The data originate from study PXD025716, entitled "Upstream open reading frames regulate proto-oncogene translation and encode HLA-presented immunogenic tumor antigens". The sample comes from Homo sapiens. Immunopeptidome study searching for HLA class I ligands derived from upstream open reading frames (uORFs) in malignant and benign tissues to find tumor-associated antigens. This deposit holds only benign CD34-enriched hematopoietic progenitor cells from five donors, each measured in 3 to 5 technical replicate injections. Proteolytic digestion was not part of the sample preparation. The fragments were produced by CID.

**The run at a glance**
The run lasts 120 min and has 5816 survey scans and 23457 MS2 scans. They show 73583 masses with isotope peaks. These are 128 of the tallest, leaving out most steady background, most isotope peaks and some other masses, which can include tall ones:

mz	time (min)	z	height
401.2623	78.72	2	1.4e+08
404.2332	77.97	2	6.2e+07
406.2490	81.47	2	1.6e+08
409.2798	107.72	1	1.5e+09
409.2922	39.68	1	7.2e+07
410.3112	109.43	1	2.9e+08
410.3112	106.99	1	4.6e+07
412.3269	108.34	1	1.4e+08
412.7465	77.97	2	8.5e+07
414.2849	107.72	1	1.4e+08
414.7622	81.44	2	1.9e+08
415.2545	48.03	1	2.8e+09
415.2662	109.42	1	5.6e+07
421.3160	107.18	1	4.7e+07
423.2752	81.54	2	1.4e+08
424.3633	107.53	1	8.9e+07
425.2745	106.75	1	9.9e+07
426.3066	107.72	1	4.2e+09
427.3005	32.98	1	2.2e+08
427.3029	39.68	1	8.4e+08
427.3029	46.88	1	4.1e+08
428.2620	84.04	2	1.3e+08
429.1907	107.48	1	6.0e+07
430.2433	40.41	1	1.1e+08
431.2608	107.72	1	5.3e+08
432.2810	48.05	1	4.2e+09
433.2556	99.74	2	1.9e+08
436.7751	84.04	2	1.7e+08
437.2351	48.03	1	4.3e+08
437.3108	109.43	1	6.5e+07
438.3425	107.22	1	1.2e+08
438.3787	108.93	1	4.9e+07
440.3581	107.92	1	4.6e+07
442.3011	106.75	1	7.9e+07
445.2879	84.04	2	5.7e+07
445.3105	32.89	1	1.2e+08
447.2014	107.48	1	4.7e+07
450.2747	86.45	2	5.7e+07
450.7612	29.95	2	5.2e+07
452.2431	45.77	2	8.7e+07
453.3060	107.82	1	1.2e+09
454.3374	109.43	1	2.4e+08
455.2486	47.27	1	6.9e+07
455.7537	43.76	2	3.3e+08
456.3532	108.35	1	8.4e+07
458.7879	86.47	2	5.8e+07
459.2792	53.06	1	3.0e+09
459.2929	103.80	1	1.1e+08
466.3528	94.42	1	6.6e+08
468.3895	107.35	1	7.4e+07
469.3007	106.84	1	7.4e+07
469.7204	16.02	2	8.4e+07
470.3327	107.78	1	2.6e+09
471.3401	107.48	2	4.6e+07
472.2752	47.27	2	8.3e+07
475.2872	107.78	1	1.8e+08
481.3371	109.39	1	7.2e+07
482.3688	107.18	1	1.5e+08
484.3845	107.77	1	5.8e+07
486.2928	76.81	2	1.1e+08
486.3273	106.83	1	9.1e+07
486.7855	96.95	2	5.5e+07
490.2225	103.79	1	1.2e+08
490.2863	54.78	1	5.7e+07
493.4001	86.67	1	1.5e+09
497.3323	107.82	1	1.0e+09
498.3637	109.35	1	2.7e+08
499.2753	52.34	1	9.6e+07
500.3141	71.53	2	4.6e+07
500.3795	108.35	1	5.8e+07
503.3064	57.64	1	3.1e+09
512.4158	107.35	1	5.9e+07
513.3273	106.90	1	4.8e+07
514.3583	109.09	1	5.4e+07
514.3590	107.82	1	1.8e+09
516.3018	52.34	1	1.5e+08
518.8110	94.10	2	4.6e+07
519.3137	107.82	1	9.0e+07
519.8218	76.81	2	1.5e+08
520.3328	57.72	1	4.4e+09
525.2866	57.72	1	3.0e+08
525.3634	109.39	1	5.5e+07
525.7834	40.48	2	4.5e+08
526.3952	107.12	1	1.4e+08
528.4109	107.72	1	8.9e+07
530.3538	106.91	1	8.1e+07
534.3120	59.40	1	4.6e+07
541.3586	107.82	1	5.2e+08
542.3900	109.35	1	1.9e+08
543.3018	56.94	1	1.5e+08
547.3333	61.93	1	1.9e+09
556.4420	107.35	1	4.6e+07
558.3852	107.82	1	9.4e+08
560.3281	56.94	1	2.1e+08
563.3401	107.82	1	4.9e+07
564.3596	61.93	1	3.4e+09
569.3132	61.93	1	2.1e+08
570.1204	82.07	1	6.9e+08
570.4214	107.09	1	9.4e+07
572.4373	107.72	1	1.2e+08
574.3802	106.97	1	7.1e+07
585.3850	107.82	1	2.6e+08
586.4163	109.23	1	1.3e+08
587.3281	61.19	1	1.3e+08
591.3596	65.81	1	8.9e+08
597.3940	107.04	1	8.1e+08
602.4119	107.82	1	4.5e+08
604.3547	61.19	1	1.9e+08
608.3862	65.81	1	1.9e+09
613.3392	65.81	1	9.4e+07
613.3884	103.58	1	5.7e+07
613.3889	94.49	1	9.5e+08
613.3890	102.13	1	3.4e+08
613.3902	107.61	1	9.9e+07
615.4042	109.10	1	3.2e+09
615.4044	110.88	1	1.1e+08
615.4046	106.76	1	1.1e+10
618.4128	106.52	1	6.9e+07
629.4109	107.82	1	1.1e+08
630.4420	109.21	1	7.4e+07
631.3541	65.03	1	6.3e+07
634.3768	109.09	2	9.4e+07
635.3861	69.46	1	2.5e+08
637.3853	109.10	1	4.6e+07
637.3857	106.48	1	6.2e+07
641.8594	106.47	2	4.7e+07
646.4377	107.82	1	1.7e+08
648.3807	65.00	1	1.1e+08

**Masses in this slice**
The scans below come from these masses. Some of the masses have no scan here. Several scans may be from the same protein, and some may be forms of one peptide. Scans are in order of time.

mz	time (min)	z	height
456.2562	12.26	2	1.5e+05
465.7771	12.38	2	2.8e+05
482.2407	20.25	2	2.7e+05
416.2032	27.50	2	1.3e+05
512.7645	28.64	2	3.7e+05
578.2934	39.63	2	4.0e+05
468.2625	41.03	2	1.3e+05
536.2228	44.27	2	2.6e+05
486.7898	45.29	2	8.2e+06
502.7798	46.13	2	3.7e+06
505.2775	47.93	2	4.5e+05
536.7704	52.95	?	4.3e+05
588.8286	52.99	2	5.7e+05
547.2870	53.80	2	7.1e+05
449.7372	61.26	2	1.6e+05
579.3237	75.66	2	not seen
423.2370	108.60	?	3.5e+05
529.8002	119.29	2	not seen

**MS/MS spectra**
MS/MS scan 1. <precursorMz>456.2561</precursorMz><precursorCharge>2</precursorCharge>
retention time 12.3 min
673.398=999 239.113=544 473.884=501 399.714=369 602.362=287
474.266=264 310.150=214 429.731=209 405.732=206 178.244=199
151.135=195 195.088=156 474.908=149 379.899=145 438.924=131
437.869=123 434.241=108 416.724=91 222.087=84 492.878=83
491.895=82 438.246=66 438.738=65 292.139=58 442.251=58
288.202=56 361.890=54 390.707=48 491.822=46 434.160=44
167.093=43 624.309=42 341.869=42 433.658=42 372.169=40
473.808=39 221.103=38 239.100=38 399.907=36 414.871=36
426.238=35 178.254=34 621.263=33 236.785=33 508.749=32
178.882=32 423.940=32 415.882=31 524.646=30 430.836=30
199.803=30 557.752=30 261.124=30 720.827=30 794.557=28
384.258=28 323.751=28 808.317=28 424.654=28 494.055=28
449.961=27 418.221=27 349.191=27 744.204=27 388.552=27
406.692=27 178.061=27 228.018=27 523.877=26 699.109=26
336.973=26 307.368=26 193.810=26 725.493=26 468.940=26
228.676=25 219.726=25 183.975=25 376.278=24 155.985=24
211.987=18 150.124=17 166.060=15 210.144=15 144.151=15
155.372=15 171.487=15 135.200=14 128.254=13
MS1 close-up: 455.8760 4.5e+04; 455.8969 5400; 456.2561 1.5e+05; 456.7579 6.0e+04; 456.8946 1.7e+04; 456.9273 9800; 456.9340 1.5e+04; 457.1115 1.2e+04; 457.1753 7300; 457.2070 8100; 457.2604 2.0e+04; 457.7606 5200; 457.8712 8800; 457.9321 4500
Fragment matches: 288.202 is y2 +RL | 474.266 is y4 +GE | 602.362 is y5 +K | 673.398 is y6 +A | 405.732 is y7++ +H | 239.113 is b2 +TH | 310.150 is b3 +A | 438.246 is b4 +K | 624.309 is b6 +GE | 390.707 is b7++ +R | 221.103 is b2-H2O | 292.139 is b3-H2O
Rank 1: THAKGERL
Chance of being right: 99%
Source protein: Kinesin-like protein KIF18B (KIF18B, Q86Y91)

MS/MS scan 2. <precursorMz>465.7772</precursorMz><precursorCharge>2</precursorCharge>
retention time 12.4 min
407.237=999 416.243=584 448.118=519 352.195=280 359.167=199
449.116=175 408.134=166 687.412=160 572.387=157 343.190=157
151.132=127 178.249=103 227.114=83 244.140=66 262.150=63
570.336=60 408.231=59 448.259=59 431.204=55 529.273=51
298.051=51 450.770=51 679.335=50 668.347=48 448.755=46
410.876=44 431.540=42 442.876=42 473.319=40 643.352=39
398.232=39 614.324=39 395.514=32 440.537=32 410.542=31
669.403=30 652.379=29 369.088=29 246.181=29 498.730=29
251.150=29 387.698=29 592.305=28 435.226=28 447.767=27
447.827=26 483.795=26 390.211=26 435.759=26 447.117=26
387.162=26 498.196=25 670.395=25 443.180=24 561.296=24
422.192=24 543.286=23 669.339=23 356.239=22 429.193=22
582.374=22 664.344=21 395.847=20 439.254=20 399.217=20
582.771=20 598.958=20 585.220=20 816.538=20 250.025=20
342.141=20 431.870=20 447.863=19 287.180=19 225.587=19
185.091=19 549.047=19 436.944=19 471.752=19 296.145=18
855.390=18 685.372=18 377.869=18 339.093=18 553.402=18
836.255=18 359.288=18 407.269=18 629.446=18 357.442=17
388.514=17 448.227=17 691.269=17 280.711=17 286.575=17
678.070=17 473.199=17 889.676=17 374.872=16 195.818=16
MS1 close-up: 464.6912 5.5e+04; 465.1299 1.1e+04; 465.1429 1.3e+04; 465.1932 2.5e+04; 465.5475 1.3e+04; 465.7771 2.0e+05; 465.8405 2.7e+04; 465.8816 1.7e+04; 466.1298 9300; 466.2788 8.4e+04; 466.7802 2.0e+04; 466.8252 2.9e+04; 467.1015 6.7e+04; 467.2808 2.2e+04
Fragment matches: 246.181 is y2 +KV | 473.319 is y4 +AR | 572.387 is y5 +V | 687.412 is y6 +D | 244.140 is b2 +SR | 359.167 is b3 +D | 529.273 is b5 +VA | 685.372 is b6 +R | 343.190 is b6++ | 407.237 is b7++ +K | 669.403 is y6-H2O | 227.114 is b2-NH3 | 342.141 is b3-NH3 | 668.347 is b6-NH3 | 398.232 is b7-H2O++ | 356.239 is int. ARK
Rank 1: SRDVARKV
Chance of being right: 99%
Source protein: Oxysterol-binding protein 1 (OSBP, P22059)

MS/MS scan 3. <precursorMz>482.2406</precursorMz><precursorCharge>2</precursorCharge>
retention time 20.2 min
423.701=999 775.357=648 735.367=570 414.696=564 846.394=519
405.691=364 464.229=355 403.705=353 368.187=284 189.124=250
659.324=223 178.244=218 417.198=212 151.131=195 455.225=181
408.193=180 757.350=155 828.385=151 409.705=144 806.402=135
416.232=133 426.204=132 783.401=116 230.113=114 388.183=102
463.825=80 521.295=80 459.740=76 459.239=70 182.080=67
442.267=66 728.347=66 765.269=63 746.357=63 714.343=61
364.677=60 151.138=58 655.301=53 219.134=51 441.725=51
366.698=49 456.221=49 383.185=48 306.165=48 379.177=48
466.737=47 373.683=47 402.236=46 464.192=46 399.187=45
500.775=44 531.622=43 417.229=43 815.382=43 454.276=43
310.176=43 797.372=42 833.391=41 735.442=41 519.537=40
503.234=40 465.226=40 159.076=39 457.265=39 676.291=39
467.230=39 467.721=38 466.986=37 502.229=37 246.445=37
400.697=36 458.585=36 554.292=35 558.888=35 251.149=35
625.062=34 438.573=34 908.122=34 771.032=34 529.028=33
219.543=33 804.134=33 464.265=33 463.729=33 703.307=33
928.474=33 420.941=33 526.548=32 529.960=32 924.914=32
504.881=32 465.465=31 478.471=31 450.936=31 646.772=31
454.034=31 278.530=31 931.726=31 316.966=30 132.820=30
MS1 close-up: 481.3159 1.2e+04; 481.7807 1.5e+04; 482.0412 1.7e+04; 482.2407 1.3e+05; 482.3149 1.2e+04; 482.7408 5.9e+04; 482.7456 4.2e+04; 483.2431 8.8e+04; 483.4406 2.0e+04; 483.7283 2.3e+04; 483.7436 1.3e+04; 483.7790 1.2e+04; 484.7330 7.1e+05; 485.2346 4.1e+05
Fragment matches: 189.124 is y2 +AV | 502.229 is b4 | 676.291 is b6 +SS | 775.357 is b7 +V | 388.183 is b7++ | 846.394 is b8 +A | 423.701 is b8++ | 757.350 is b7-H2O | 379.177 is b7-H2O++ | 828.385 is b8-H2O | 414.696 is b8-H2O++
Rank 1: ERDTSSVAV
Chance of being right: 85%
Source protein: RNA polymerase II-associated protein 1 (RPAP1, Q9BWH6)

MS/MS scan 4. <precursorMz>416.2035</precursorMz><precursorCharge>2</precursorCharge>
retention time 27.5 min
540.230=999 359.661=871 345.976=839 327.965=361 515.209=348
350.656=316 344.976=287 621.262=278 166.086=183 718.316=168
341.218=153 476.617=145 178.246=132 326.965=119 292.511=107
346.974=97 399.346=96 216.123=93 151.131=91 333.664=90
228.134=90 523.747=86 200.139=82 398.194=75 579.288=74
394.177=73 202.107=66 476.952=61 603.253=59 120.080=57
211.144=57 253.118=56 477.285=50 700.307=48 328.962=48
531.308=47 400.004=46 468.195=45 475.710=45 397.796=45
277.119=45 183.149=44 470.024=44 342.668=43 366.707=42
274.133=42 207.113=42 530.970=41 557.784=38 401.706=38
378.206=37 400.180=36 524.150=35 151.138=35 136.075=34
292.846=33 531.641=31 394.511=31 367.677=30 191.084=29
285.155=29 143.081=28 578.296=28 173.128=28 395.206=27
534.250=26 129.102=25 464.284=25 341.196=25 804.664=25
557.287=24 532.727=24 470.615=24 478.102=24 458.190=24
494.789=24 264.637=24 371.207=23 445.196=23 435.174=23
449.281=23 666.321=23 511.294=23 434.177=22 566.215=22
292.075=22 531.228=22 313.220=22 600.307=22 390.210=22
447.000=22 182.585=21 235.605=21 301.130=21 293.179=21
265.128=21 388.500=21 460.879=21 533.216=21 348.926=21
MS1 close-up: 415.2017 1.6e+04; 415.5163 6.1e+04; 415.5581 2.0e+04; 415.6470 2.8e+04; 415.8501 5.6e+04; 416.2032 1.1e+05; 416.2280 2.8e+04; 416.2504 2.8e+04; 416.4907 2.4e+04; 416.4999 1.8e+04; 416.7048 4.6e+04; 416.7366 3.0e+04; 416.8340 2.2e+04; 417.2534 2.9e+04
Fragment matches: 166.086 is y1 +F | 253.118 is y2 +S | 621.262 is y6 | 718.316 is y7 +P | 359.661 is y7++ | 211.144 is b2 +LP | 579.288 is b6 | 666.321 is b7 +S | 333.664 is b7++ | 603.253 is y6-H2O | 700.307 is y7-H2O | 350.656 is y7-H2O++ | 183.149 is a2 | 120.080 is imm(F)
Rank 1: LPGSSHSF
Chance of being right: 90%
Source protein: RNA polymerase II-associated protein 1 (RPAP1, Q9BWH6)

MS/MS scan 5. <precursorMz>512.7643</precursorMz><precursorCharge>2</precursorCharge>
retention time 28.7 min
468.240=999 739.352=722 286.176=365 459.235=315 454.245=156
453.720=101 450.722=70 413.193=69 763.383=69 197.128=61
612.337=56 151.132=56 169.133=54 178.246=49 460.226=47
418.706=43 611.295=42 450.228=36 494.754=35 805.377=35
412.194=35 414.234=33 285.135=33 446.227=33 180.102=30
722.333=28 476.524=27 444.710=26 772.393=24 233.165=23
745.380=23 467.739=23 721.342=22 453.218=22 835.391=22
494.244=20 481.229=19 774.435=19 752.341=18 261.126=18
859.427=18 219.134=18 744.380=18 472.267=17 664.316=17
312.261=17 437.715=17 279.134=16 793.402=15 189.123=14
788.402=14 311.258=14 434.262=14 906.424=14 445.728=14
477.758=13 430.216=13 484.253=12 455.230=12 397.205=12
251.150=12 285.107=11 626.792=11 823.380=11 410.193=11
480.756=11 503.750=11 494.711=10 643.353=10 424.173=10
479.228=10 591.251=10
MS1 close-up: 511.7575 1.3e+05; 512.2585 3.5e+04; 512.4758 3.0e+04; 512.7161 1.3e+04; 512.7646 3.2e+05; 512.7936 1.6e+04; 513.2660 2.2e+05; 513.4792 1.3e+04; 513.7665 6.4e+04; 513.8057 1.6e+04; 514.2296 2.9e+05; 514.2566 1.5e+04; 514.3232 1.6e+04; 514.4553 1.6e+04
Fragment matches: 189.123 is y2 +VA | 286.176 is y3 +P | 414.234 is y4 +Q | 612.337 is y6 +PT | 285.135 is b2 +FH | 413.193 is b3 +Q | 611.295 is b5 +PT | 739.352 is b6 +Q | 418.706 is b7++ +P | 468.240 is b8++ +V | 397.205 is y4-NH3 | 721.342 is b6-H2O | 410.193 is b7-NH3++ | 459.235 is b8-H2O++ | 169.133 is int. PV-CO | 197.128 is int. PV
Rank 1: FHQPTQPVA
Chance of being right: 99%
Source protein: Ubiquitin-conjugating enzyme E2 J1 (UBE2J1, Q9Y385)

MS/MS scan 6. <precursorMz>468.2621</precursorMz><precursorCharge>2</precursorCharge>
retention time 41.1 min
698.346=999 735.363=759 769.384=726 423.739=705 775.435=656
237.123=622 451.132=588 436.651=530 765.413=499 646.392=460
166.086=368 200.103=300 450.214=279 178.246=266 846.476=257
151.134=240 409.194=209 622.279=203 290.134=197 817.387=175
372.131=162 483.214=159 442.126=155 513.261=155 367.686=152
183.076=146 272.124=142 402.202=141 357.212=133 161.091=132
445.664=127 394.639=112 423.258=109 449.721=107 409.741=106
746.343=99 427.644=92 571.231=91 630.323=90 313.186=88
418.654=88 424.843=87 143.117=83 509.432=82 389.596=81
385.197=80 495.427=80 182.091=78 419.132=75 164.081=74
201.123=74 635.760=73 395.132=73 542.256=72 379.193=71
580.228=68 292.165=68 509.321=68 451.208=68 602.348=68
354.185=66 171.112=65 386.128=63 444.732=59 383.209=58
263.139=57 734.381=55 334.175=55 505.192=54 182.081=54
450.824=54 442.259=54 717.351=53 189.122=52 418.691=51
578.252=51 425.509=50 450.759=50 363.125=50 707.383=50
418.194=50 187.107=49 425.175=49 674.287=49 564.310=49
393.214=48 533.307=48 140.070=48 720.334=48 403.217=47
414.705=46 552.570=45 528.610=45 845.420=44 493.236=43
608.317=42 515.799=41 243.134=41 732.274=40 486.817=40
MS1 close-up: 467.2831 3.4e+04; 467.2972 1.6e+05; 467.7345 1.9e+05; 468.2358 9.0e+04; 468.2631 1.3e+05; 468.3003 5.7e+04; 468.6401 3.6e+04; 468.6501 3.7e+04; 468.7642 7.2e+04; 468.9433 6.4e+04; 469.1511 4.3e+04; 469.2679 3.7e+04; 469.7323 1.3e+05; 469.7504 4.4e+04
Fragment matches: 161.091 is y2 +AA | 290.134 is y3 +E | 403.217 is y4 +L | 602.348 is y6 +KA | 765.413 is y7 +Y | 383.209 is y7++ | 171.112 is b2 +GL | 334.175 is b3 +Y | 533.307 is b5 +KA | 646.392 is b6 +L | 775.435 is b7 +E | 846.476 is b8 +A | 423.739 is b8++ | 272.124 is y3-H2O | 143.117 is a2
Rank 1: GLYKALEAA
Chance of being right: 99%
Source protein: TGF-beta-activated kinase 1 and MAP3K7-binding protein 1 (TAB1, Q15750)

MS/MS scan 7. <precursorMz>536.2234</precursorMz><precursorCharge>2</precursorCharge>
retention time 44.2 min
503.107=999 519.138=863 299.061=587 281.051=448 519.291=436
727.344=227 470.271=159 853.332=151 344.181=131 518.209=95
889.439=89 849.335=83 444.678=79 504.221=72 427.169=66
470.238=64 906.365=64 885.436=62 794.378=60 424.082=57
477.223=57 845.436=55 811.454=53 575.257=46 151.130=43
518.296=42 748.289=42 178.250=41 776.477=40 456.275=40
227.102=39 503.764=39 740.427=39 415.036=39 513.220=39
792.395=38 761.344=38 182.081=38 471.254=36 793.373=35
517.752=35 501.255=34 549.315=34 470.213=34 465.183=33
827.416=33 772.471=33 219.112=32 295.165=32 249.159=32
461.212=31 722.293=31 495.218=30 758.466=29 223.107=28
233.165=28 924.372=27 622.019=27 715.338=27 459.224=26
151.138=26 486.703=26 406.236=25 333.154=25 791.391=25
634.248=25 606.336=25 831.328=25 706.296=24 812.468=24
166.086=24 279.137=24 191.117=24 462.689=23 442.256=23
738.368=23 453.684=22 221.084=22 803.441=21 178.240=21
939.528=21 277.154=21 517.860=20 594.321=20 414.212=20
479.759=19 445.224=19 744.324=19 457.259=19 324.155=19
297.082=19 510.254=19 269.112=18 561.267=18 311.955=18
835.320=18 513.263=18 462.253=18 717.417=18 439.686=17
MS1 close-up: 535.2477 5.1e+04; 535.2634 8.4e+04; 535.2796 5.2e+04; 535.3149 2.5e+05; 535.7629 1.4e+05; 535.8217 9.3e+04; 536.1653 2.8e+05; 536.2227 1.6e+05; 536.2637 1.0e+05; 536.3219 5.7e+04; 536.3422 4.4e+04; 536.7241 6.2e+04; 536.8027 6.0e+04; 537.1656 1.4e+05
Fragment matches: 166.086 is y1 +F | 223.107 is y2 +G | 324.155 is y3 +T | 575.257 is y6 +HGG | 722.293 is y7 +M[+15.9949] | 853.332 is y8 +M | 427.169 is y8++ | 924.372 is y9 +A | 462.689 is y9++ | 219.112 is b2 +FA | 634.248 is b5 +MM[+15.9949]H | 748.289 is b7 +GG | 849.335 is b8 +T | 906.365 is b9 +G | 453.684 is b9++ | 835.320 is y8-H2O | 831.328 is b8-H2O | 444.678 is b9-H2O++ | 191.117 is a2 | 504.221 is precursor-CH4SO++
Rank 1: FAMM[+15.9949]HGGTGF
Chance of being right: 45%
Other candidates: FAM[+15.9949]MHGGTGF (45%)
Source protein: Poly(rC)-binding protein 1 (PCBP1, Q15365)

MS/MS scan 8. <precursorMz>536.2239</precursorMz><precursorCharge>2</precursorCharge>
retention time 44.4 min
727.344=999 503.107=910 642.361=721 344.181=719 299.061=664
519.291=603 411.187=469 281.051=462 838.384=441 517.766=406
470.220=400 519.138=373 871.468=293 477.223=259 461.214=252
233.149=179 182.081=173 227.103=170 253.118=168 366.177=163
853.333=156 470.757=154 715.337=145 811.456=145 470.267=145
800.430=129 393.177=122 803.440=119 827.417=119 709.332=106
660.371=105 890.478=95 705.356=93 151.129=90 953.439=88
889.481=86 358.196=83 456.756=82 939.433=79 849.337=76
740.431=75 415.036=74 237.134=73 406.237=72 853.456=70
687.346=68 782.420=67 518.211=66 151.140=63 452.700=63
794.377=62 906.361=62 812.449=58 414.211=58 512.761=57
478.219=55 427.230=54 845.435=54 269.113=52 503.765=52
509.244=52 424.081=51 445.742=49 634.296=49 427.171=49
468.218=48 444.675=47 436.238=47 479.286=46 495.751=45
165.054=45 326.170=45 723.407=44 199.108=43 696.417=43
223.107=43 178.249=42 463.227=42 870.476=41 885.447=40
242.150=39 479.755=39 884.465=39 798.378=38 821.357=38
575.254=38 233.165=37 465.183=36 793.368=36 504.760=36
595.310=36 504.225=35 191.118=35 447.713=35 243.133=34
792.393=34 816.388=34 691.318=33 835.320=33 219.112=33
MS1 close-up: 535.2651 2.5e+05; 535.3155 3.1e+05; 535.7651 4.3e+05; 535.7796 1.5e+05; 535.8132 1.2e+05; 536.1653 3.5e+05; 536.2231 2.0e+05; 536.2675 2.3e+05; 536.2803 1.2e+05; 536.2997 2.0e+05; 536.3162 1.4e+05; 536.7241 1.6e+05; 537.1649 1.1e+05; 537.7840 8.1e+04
Fragment matches: 223.107 is y2 +GF | 575.254 is y6 | 853.333 is y8 +MM[+15.9949] | 427.171 is y8++ | 219.112 is b2 +FA | 849.337 is b8 | 906.361 is b9 +G | 835.320 is y8-H2O | 444.675 is b9-H2O++ | 191.118 is a2 | 504.225 is precursor-CH4SO++
Rank 1: FAMM[+15.9949]HGGTGF
Chance of being right: 55%
Other candidates: FAM[+15.9949]MHGGTGF (35%)
Source protein: Poly(rC)-binding protein 1 (PCBP1, Q15365)

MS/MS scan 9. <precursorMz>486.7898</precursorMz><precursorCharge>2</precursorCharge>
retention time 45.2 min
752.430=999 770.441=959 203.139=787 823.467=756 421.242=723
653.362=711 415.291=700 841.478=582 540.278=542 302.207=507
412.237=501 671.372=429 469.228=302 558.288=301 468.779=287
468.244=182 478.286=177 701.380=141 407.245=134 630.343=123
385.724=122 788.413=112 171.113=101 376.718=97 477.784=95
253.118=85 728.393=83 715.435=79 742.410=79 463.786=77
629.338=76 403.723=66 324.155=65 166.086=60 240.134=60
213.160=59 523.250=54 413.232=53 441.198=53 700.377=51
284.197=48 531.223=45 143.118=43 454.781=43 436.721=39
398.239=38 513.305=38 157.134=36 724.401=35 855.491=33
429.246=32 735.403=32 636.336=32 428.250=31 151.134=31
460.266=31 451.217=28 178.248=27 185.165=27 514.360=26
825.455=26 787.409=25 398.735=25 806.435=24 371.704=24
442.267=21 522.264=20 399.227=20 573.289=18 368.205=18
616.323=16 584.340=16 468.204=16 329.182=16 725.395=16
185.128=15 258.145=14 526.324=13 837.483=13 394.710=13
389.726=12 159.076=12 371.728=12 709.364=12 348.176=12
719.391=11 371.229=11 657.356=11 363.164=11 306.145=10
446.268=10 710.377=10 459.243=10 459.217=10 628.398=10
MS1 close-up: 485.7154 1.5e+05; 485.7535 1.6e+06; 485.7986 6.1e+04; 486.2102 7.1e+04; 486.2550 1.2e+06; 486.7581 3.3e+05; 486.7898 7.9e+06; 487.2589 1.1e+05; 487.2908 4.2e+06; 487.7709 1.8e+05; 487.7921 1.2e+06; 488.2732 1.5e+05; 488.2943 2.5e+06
Fragment matches: 203.139 is y2 +AL | 302.207 is y3 +V | 415.291 is y4 +I | 514.360 is y5 +V | 628.398 is y6 +N | 715.435 is y7 +S | 258.145 is b2 +EK | 459.217 is b4 +SN | 558.288 is b5 +V | 671.372 is b6 +I | 770.441 is b7 +V | 385.724 is b7++ | 841.478 is b8 +A | 421.242 is b8++ | 185.128 is y2-H2O | 284.197 is y3-H2O | 240.134 is b2-H2O | 540.278 is b5-H2O | 653.362 is b6-H2O | 752.430 is b7-H2O | 376.718 is b7-H2O++ | 823.467 is b8-H2O | 412.237 is b8-H2O++ | 477.784 is precursor-H2O++ | 143.118 is int. VA-CO | 171.113 is int. VA | 185.165 is int. VI-CO | 213.160 is int. VI | 429.246 is int. KSNV
Rank 1: EKSNVIVAL
Chance of being right: 99%
Source protein: Sortilin-related receptor (SORL1, Q92673)

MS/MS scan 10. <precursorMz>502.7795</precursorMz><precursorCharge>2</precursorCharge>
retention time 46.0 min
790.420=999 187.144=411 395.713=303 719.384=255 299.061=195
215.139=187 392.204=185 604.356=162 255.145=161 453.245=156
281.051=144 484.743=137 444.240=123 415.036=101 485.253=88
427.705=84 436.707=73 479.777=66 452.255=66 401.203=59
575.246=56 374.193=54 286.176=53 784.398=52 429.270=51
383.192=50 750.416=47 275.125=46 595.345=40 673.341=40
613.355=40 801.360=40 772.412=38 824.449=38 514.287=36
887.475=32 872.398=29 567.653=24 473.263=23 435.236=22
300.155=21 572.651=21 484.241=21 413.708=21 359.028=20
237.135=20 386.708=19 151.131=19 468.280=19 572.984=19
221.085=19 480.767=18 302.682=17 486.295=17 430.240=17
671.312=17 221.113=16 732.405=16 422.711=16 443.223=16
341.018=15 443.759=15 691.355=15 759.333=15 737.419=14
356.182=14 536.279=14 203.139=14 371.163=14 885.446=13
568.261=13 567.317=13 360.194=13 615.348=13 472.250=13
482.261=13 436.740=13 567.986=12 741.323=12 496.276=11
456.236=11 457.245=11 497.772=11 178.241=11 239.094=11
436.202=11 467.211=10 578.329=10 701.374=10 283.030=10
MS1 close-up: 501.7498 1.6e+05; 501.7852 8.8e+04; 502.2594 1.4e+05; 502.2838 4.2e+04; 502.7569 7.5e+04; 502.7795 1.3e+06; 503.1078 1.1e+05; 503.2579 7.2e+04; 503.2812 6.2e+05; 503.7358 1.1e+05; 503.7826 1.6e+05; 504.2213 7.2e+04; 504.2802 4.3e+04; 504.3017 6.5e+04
Fragment matches: 255.145 is y2 +HV | 392.204 is y3 +H | 604.356 is y5 +LV | 302.682 is y5++ | 719.384 is y6 +D | 360.194 is y6++ | 790.420 is y7 +A | 395.713 is y7++ | 452.255 is y8++ +L | 215.139 is b2 +TL | 286.176 is b3 +A | 401.203 is b4 +D | 514.287 is b5 +L | 613.355 is b6 +V | 750.416 is b7 +H | 887.475 is b8 +H | 444.240 is b8++ | 237.135 is y2-H2O | 374.193 is y3-H2O | 473.263 is y4-H2O | 701.374 is y6-H2O | 772.412 is y7-H2O | 386.708 is y7-H2O++ | 383.192 is b4-H2O | 496.276 is b5-H2O | 595.345 is b6-H2O | 732.405 is b7-H2O | 435.236 is b8-H2O++ | 187.144 is a2 | 486.295 is a5 | 275.125 is int. HH | 300.155 is int. LAD
Rank 1: TLADLVHHV
Chance of being right: 99%
Source protein: Transformation/transcription domain-associated protein (TRRAP, Q9Y4A5)

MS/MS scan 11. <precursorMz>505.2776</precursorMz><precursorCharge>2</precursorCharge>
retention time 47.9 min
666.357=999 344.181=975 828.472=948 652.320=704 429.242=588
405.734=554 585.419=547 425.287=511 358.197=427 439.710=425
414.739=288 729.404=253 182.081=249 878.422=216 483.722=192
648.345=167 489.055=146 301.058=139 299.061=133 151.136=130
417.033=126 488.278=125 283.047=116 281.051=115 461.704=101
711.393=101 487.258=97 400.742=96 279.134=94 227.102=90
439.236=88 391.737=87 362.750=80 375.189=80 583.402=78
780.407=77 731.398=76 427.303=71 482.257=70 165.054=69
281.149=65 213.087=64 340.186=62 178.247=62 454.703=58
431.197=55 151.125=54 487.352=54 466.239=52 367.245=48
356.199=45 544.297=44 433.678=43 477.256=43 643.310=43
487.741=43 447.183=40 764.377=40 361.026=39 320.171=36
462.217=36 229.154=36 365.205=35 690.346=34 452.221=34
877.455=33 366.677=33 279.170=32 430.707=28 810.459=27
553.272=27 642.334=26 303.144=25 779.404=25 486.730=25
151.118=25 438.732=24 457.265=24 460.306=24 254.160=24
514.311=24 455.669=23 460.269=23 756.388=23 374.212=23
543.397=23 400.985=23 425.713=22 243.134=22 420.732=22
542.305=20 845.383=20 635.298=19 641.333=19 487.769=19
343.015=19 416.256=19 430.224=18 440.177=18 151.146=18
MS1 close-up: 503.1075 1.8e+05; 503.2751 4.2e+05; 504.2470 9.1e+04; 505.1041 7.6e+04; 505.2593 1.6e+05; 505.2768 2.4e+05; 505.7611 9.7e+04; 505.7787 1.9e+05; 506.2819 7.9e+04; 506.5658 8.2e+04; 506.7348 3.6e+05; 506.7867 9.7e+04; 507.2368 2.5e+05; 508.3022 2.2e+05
Fragment matches: 182.081 is y1 +Y | 281.149 is y2 +V | 643.310 is y6 | 756.388 is y7 +I | 254.160 is b2 +RP | 367.245 is b3 +I | 514.311 is b4 +F | 729.404 is b7 +GGT | 365.205 is b7++ | 828.472 is b8 +V | 414.739 is b8++ | 711.393 is b7-H2O | 356.199 is b7-H2O++ | 810.459 is b8-H2O | 405.734 is b8-H2O++
Rank 1: RPIFGGTVY
Chance of being right: 99%
Source protein: Protein regulator of cytokinesis 1 (PRC1, O43663)

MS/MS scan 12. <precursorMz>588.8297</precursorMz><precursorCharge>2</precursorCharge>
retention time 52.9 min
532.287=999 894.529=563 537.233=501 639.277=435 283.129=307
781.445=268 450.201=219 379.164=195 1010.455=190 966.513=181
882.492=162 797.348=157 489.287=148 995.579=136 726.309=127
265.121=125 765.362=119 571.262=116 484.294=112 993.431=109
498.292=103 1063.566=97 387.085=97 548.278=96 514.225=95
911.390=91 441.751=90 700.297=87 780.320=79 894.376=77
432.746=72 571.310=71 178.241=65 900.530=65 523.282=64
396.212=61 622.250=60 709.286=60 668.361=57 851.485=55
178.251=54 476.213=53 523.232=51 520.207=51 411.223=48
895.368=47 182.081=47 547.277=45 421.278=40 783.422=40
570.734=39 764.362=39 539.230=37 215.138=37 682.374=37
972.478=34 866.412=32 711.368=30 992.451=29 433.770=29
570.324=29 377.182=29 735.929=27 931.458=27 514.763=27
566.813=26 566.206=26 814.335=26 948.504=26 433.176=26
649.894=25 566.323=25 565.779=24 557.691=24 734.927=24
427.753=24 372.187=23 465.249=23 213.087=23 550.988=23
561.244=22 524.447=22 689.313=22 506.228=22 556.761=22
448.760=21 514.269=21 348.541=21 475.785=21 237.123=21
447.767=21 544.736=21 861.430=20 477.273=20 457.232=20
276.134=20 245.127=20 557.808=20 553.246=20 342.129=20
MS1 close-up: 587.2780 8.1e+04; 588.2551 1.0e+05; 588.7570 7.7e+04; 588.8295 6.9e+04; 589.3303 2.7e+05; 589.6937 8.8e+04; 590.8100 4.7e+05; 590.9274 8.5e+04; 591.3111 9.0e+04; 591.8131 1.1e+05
Fragment matches: 182.081 is y1 +Y | 283.129 is y2 +T | 396.212 is y3 +I | 851.485 is y7 | 966.513 is y8 +D | 1063.566 is y9 +P | 532.287 is y9++ | 682.374 is b6 | 781.445 is b7 +V | 894.529 is b8 +I | 447.767 is b8++ | 995.579 is b9 +T | 498.292 is b9++ | 265.121 is y2-H2O | 477.273 is y4-H2O | 948.504 is y8-H2O | 523.282 is y9-H2O++ | 489.287 is b9-H2O++ | 342.129 is int. PDE | 668.361 is int. PDEKVV
Rank 1: IPDEKVVITY
Chance of being right: 99%
Source protein: Abnormal spindle-like microcephaly-associated protein (ASPM, Q8IZT6)
Another precursor seems to contribute: VFDNYSANVM[+15.9949] [z=2] - 379.164 is y3 | 450.201 is y4 | 476.213 is b4 | 537.233 is y5 | 639.277 is b5 | 700.297 is y6 | 726.309 is b6 | 797.348 is b7 | 814.335 is y7 | 911.390 is b8 | 1010.455 is b9

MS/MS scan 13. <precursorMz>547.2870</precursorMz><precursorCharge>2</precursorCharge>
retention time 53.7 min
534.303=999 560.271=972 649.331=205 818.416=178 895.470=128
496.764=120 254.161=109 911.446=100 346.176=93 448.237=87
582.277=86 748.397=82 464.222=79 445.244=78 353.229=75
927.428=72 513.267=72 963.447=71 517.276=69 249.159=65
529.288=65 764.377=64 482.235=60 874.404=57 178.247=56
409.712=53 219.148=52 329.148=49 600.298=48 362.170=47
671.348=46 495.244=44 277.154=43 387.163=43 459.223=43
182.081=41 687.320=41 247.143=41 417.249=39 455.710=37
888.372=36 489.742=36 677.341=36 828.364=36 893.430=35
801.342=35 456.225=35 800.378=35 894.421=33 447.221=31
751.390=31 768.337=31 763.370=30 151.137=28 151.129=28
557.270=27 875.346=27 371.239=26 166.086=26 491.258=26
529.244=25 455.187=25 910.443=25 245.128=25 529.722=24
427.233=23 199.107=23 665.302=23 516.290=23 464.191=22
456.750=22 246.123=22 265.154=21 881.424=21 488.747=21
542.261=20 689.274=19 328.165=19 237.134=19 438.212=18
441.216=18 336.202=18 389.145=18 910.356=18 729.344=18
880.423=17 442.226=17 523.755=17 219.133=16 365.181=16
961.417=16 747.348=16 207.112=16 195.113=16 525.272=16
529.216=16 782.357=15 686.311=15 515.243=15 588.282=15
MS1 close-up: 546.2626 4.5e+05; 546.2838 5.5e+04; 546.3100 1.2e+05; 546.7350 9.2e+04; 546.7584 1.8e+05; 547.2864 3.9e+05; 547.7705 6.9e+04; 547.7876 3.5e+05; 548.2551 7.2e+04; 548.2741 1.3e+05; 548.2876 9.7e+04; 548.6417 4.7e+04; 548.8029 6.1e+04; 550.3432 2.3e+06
Fragment matches: 182.081 is y1 +Y | 534.303 is y4 +PRV | 649.331 is y5 +D | 748.397 is y6 +V | 895.470 is y7 +F | 448.237 is y7++ | 496.764 is y8++ +P | 199.107 is b2 +TP | 346.176 is b3 +F | 445.244 is b4 +V | 560.271 is b5 +D | 456.750 is b8++ +PRV | 516.290 is y4-H2O | 517.276 is y4-NH3 | 328.165 is b3-H2O | 427.233 is b4-H2O | 542.261 is b5-H2O | 417.249 is a4 | 219.148 is int. FV-CO | 245.128 is int. PF | 247.143 is int. FV | 254.161 is int. PR | 353.229 is int. PRV | 362.170 is int. FVD | 459.223 is int. PFVD
Rank 1: TPFVDPRVY
Chance of being right: 99%
Source protein: TRAF2 and NCK-interacting protein kinase (TNIK, Q9UKE5)
Another precursor seems to contribute: ALQEASEAYL [z=2] - 442.226 is b4 | 495.244 is y4 | 513.267 is b5 | 582.277 is y5 | 600.298 is b6 | 729.344 is b7 | 782.357 is y7 | 800.378 is b8 | 963.447 is b9

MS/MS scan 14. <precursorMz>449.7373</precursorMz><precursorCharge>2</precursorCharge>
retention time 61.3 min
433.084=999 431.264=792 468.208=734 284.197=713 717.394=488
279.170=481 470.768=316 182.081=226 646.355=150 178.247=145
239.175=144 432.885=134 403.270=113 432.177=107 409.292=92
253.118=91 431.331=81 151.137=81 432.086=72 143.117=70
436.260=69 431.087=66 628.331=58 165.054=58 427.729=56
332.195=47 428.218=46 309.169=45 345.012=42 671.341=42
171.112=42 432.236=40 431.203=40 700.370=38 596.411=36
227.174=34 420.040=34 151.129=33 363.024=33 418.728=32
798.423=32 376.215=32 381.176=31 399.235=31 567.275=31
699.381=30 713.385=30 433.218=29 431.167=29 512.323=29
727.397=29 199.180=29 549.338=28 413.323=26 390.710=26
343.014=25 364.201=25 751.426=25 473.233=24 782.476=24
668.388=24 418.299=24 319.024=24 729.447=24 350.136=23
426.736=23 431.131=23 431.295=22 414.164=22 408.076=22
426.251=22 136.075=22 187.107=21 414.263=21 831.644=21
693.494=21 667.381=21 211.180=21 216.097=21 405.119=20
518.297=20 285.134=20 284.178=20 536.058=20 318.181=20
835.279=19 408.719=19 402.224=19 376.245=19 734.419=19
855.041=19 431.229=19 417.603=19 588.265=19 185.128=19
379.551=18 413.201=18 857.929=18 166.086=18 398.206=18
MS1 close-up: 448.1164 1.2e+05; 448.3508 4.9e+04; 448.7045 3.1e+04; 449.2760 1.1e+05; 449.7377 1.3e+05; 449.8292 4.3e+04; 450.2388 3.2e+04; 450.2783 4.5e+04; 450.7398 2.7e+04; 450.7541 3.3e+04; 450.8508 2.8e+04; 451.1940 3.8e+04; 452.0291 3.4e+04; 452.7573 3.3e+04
Fragment matches: 182.081 is y1 +Y | 253.118 is y2 +A | 381.176 is y3 +Q | 468.208 is y4 +S | 567.275 is y5 +V | 332.195 is b3 +FAL | 431.264 is b4 +V | 518.297 is b5 +S | 646.355 is b6 +Q | 717.394 is b7 +A | 699.381 is b7-H2O | 700.370 is b7-NH3 | 403.270 is a4 | 284.197 is int. ALV | 136.075 is imm(Y)
Rank 1: FALVSQAY
Chance of being right: 99%
Source protein: COP9 signalosome complex subunit 8 (COPS8, Q99627)

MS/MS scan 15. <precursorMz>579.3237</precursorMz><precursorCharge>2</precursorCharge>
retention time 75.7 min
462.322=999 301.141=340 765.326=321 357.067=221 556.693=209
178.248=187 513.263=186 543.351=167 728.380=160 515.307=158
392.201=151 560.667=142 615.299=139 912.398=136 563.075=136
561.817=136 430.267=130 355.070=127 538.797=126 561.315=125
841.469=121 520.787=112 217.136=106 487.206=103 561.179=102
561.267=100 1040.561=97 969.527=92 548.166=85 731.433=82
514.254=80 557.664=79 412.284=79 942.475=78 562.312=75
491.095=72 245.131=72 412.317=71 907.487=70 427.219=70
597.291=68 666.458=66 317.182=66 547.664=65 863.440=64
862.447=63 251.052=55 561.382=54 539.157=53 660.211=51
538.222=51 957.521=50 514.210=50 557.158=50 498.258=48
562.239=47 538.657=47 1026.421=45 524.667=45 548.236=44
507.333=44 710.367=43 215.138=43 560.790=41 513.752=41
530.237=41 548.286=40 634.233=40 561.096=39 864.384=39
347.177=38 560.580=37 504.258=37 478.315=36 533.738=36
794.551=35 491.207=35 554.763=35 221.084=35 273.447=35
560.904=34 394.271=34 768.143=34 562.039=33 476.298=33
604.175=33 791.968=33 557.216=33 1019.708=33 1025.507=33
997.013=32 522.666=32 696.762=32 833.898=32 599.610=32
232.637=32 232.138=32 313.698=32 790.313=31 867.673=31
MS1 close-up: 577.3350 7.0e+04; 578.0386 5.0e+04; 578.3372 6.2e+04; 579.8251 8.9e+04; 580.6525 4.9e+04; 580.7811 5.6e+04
Fragment matches: 317.182 is y3 +QAV | 430.267 is y4 +L | 543.351 is y5 +L | 731.433 is y7 +ST | 957.521 is y9 +PE | 427.219 is b4 | 514.254 is b5 +S | 615.299 is b6 +T | 728.380 is b7 +L | 841.469 is b8 +L | 969.527 is b9 +Q | 1040.561 is b10 +A | 597.291 is b6-H2O | 710.367 is b7-H2O
Rank 1: SLPESTLLQAV
Chance of being right: 99%
Source protein: Structure-specific endonuclease subunit MUS81 (MUS81, Q96NY9)

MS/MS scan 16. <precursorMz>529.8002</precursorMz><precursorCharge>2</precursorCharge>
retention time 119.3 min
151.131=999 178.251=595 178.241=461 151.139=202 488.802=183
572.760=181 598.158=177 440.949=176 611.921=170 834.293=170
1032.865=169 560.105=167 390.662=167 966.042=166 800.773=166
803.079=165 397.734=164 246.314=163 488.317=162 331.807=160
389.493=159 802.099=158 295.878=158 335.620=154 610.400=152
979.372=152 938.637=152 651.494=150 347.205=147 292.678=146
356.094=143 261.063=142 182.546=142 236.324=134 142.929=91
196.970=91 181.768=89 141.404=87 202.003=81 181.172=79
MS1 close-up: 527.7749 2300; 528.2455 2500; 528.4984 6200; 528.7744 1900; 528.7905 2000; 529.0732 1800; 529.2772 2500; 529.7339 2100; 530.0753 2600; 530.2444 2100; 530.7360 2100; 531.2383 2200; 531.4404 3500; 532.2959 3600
Fragment matches: none made
Rank 1: none found

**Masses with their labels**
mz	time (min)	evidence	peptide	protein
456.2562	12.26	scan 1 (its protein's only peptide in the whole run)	THAKGERL	KIF18B (rests on one peptide)
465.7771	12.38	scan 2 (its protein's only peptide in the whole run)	SRDVARKV	OSBP (rests on one peptide)
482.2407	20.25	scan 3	ERDTSSVAV	RPAP1
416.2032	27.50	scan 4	LPGSSHSF	RPAP1
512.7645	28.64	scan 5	FHQPTQPVA	UBE2J1
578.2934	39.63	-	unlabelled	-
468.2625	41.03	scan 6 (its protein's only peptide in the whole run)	GLYKALEAA	TAB1 (rests on one peptide)
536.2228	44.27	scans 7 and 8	FAMM[+15.9949]HGGTGF (site uncertain)	PCBP1
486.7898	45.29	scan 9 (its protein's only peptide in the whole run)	EKSNVIVAL	SORL1 (rests on one peptide)
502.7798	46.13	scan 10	TLADLVHHV	TRRAP
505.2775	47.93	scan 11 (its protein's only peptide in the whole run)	RPIFGGTVY	PRC1 (rests on one peptide)
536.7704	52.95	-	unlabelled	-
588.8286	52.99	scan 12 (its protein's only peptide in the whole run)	IPDEKVVITY	ASPM (rests on one peptide)
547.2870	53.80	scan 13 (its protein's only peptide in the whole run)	TPFVDPRVY	TNIK (rests on one peptide)
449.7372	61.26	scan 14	FALVSQAY	COPS8
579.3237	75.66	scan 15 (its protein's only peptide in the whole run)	SLPESTLLQAV	MUS81 (rests on one peptide)
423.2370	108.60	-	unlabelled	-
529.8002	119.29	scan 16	unlabelled	-

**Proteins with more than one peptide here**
- Scans 3 and 4: 2 peptides of RNA polymerase II-associated protein 1 (RPAP1, Q9BWH6). These scans cover residues 111-119 and 197-204 of its 1393 residues.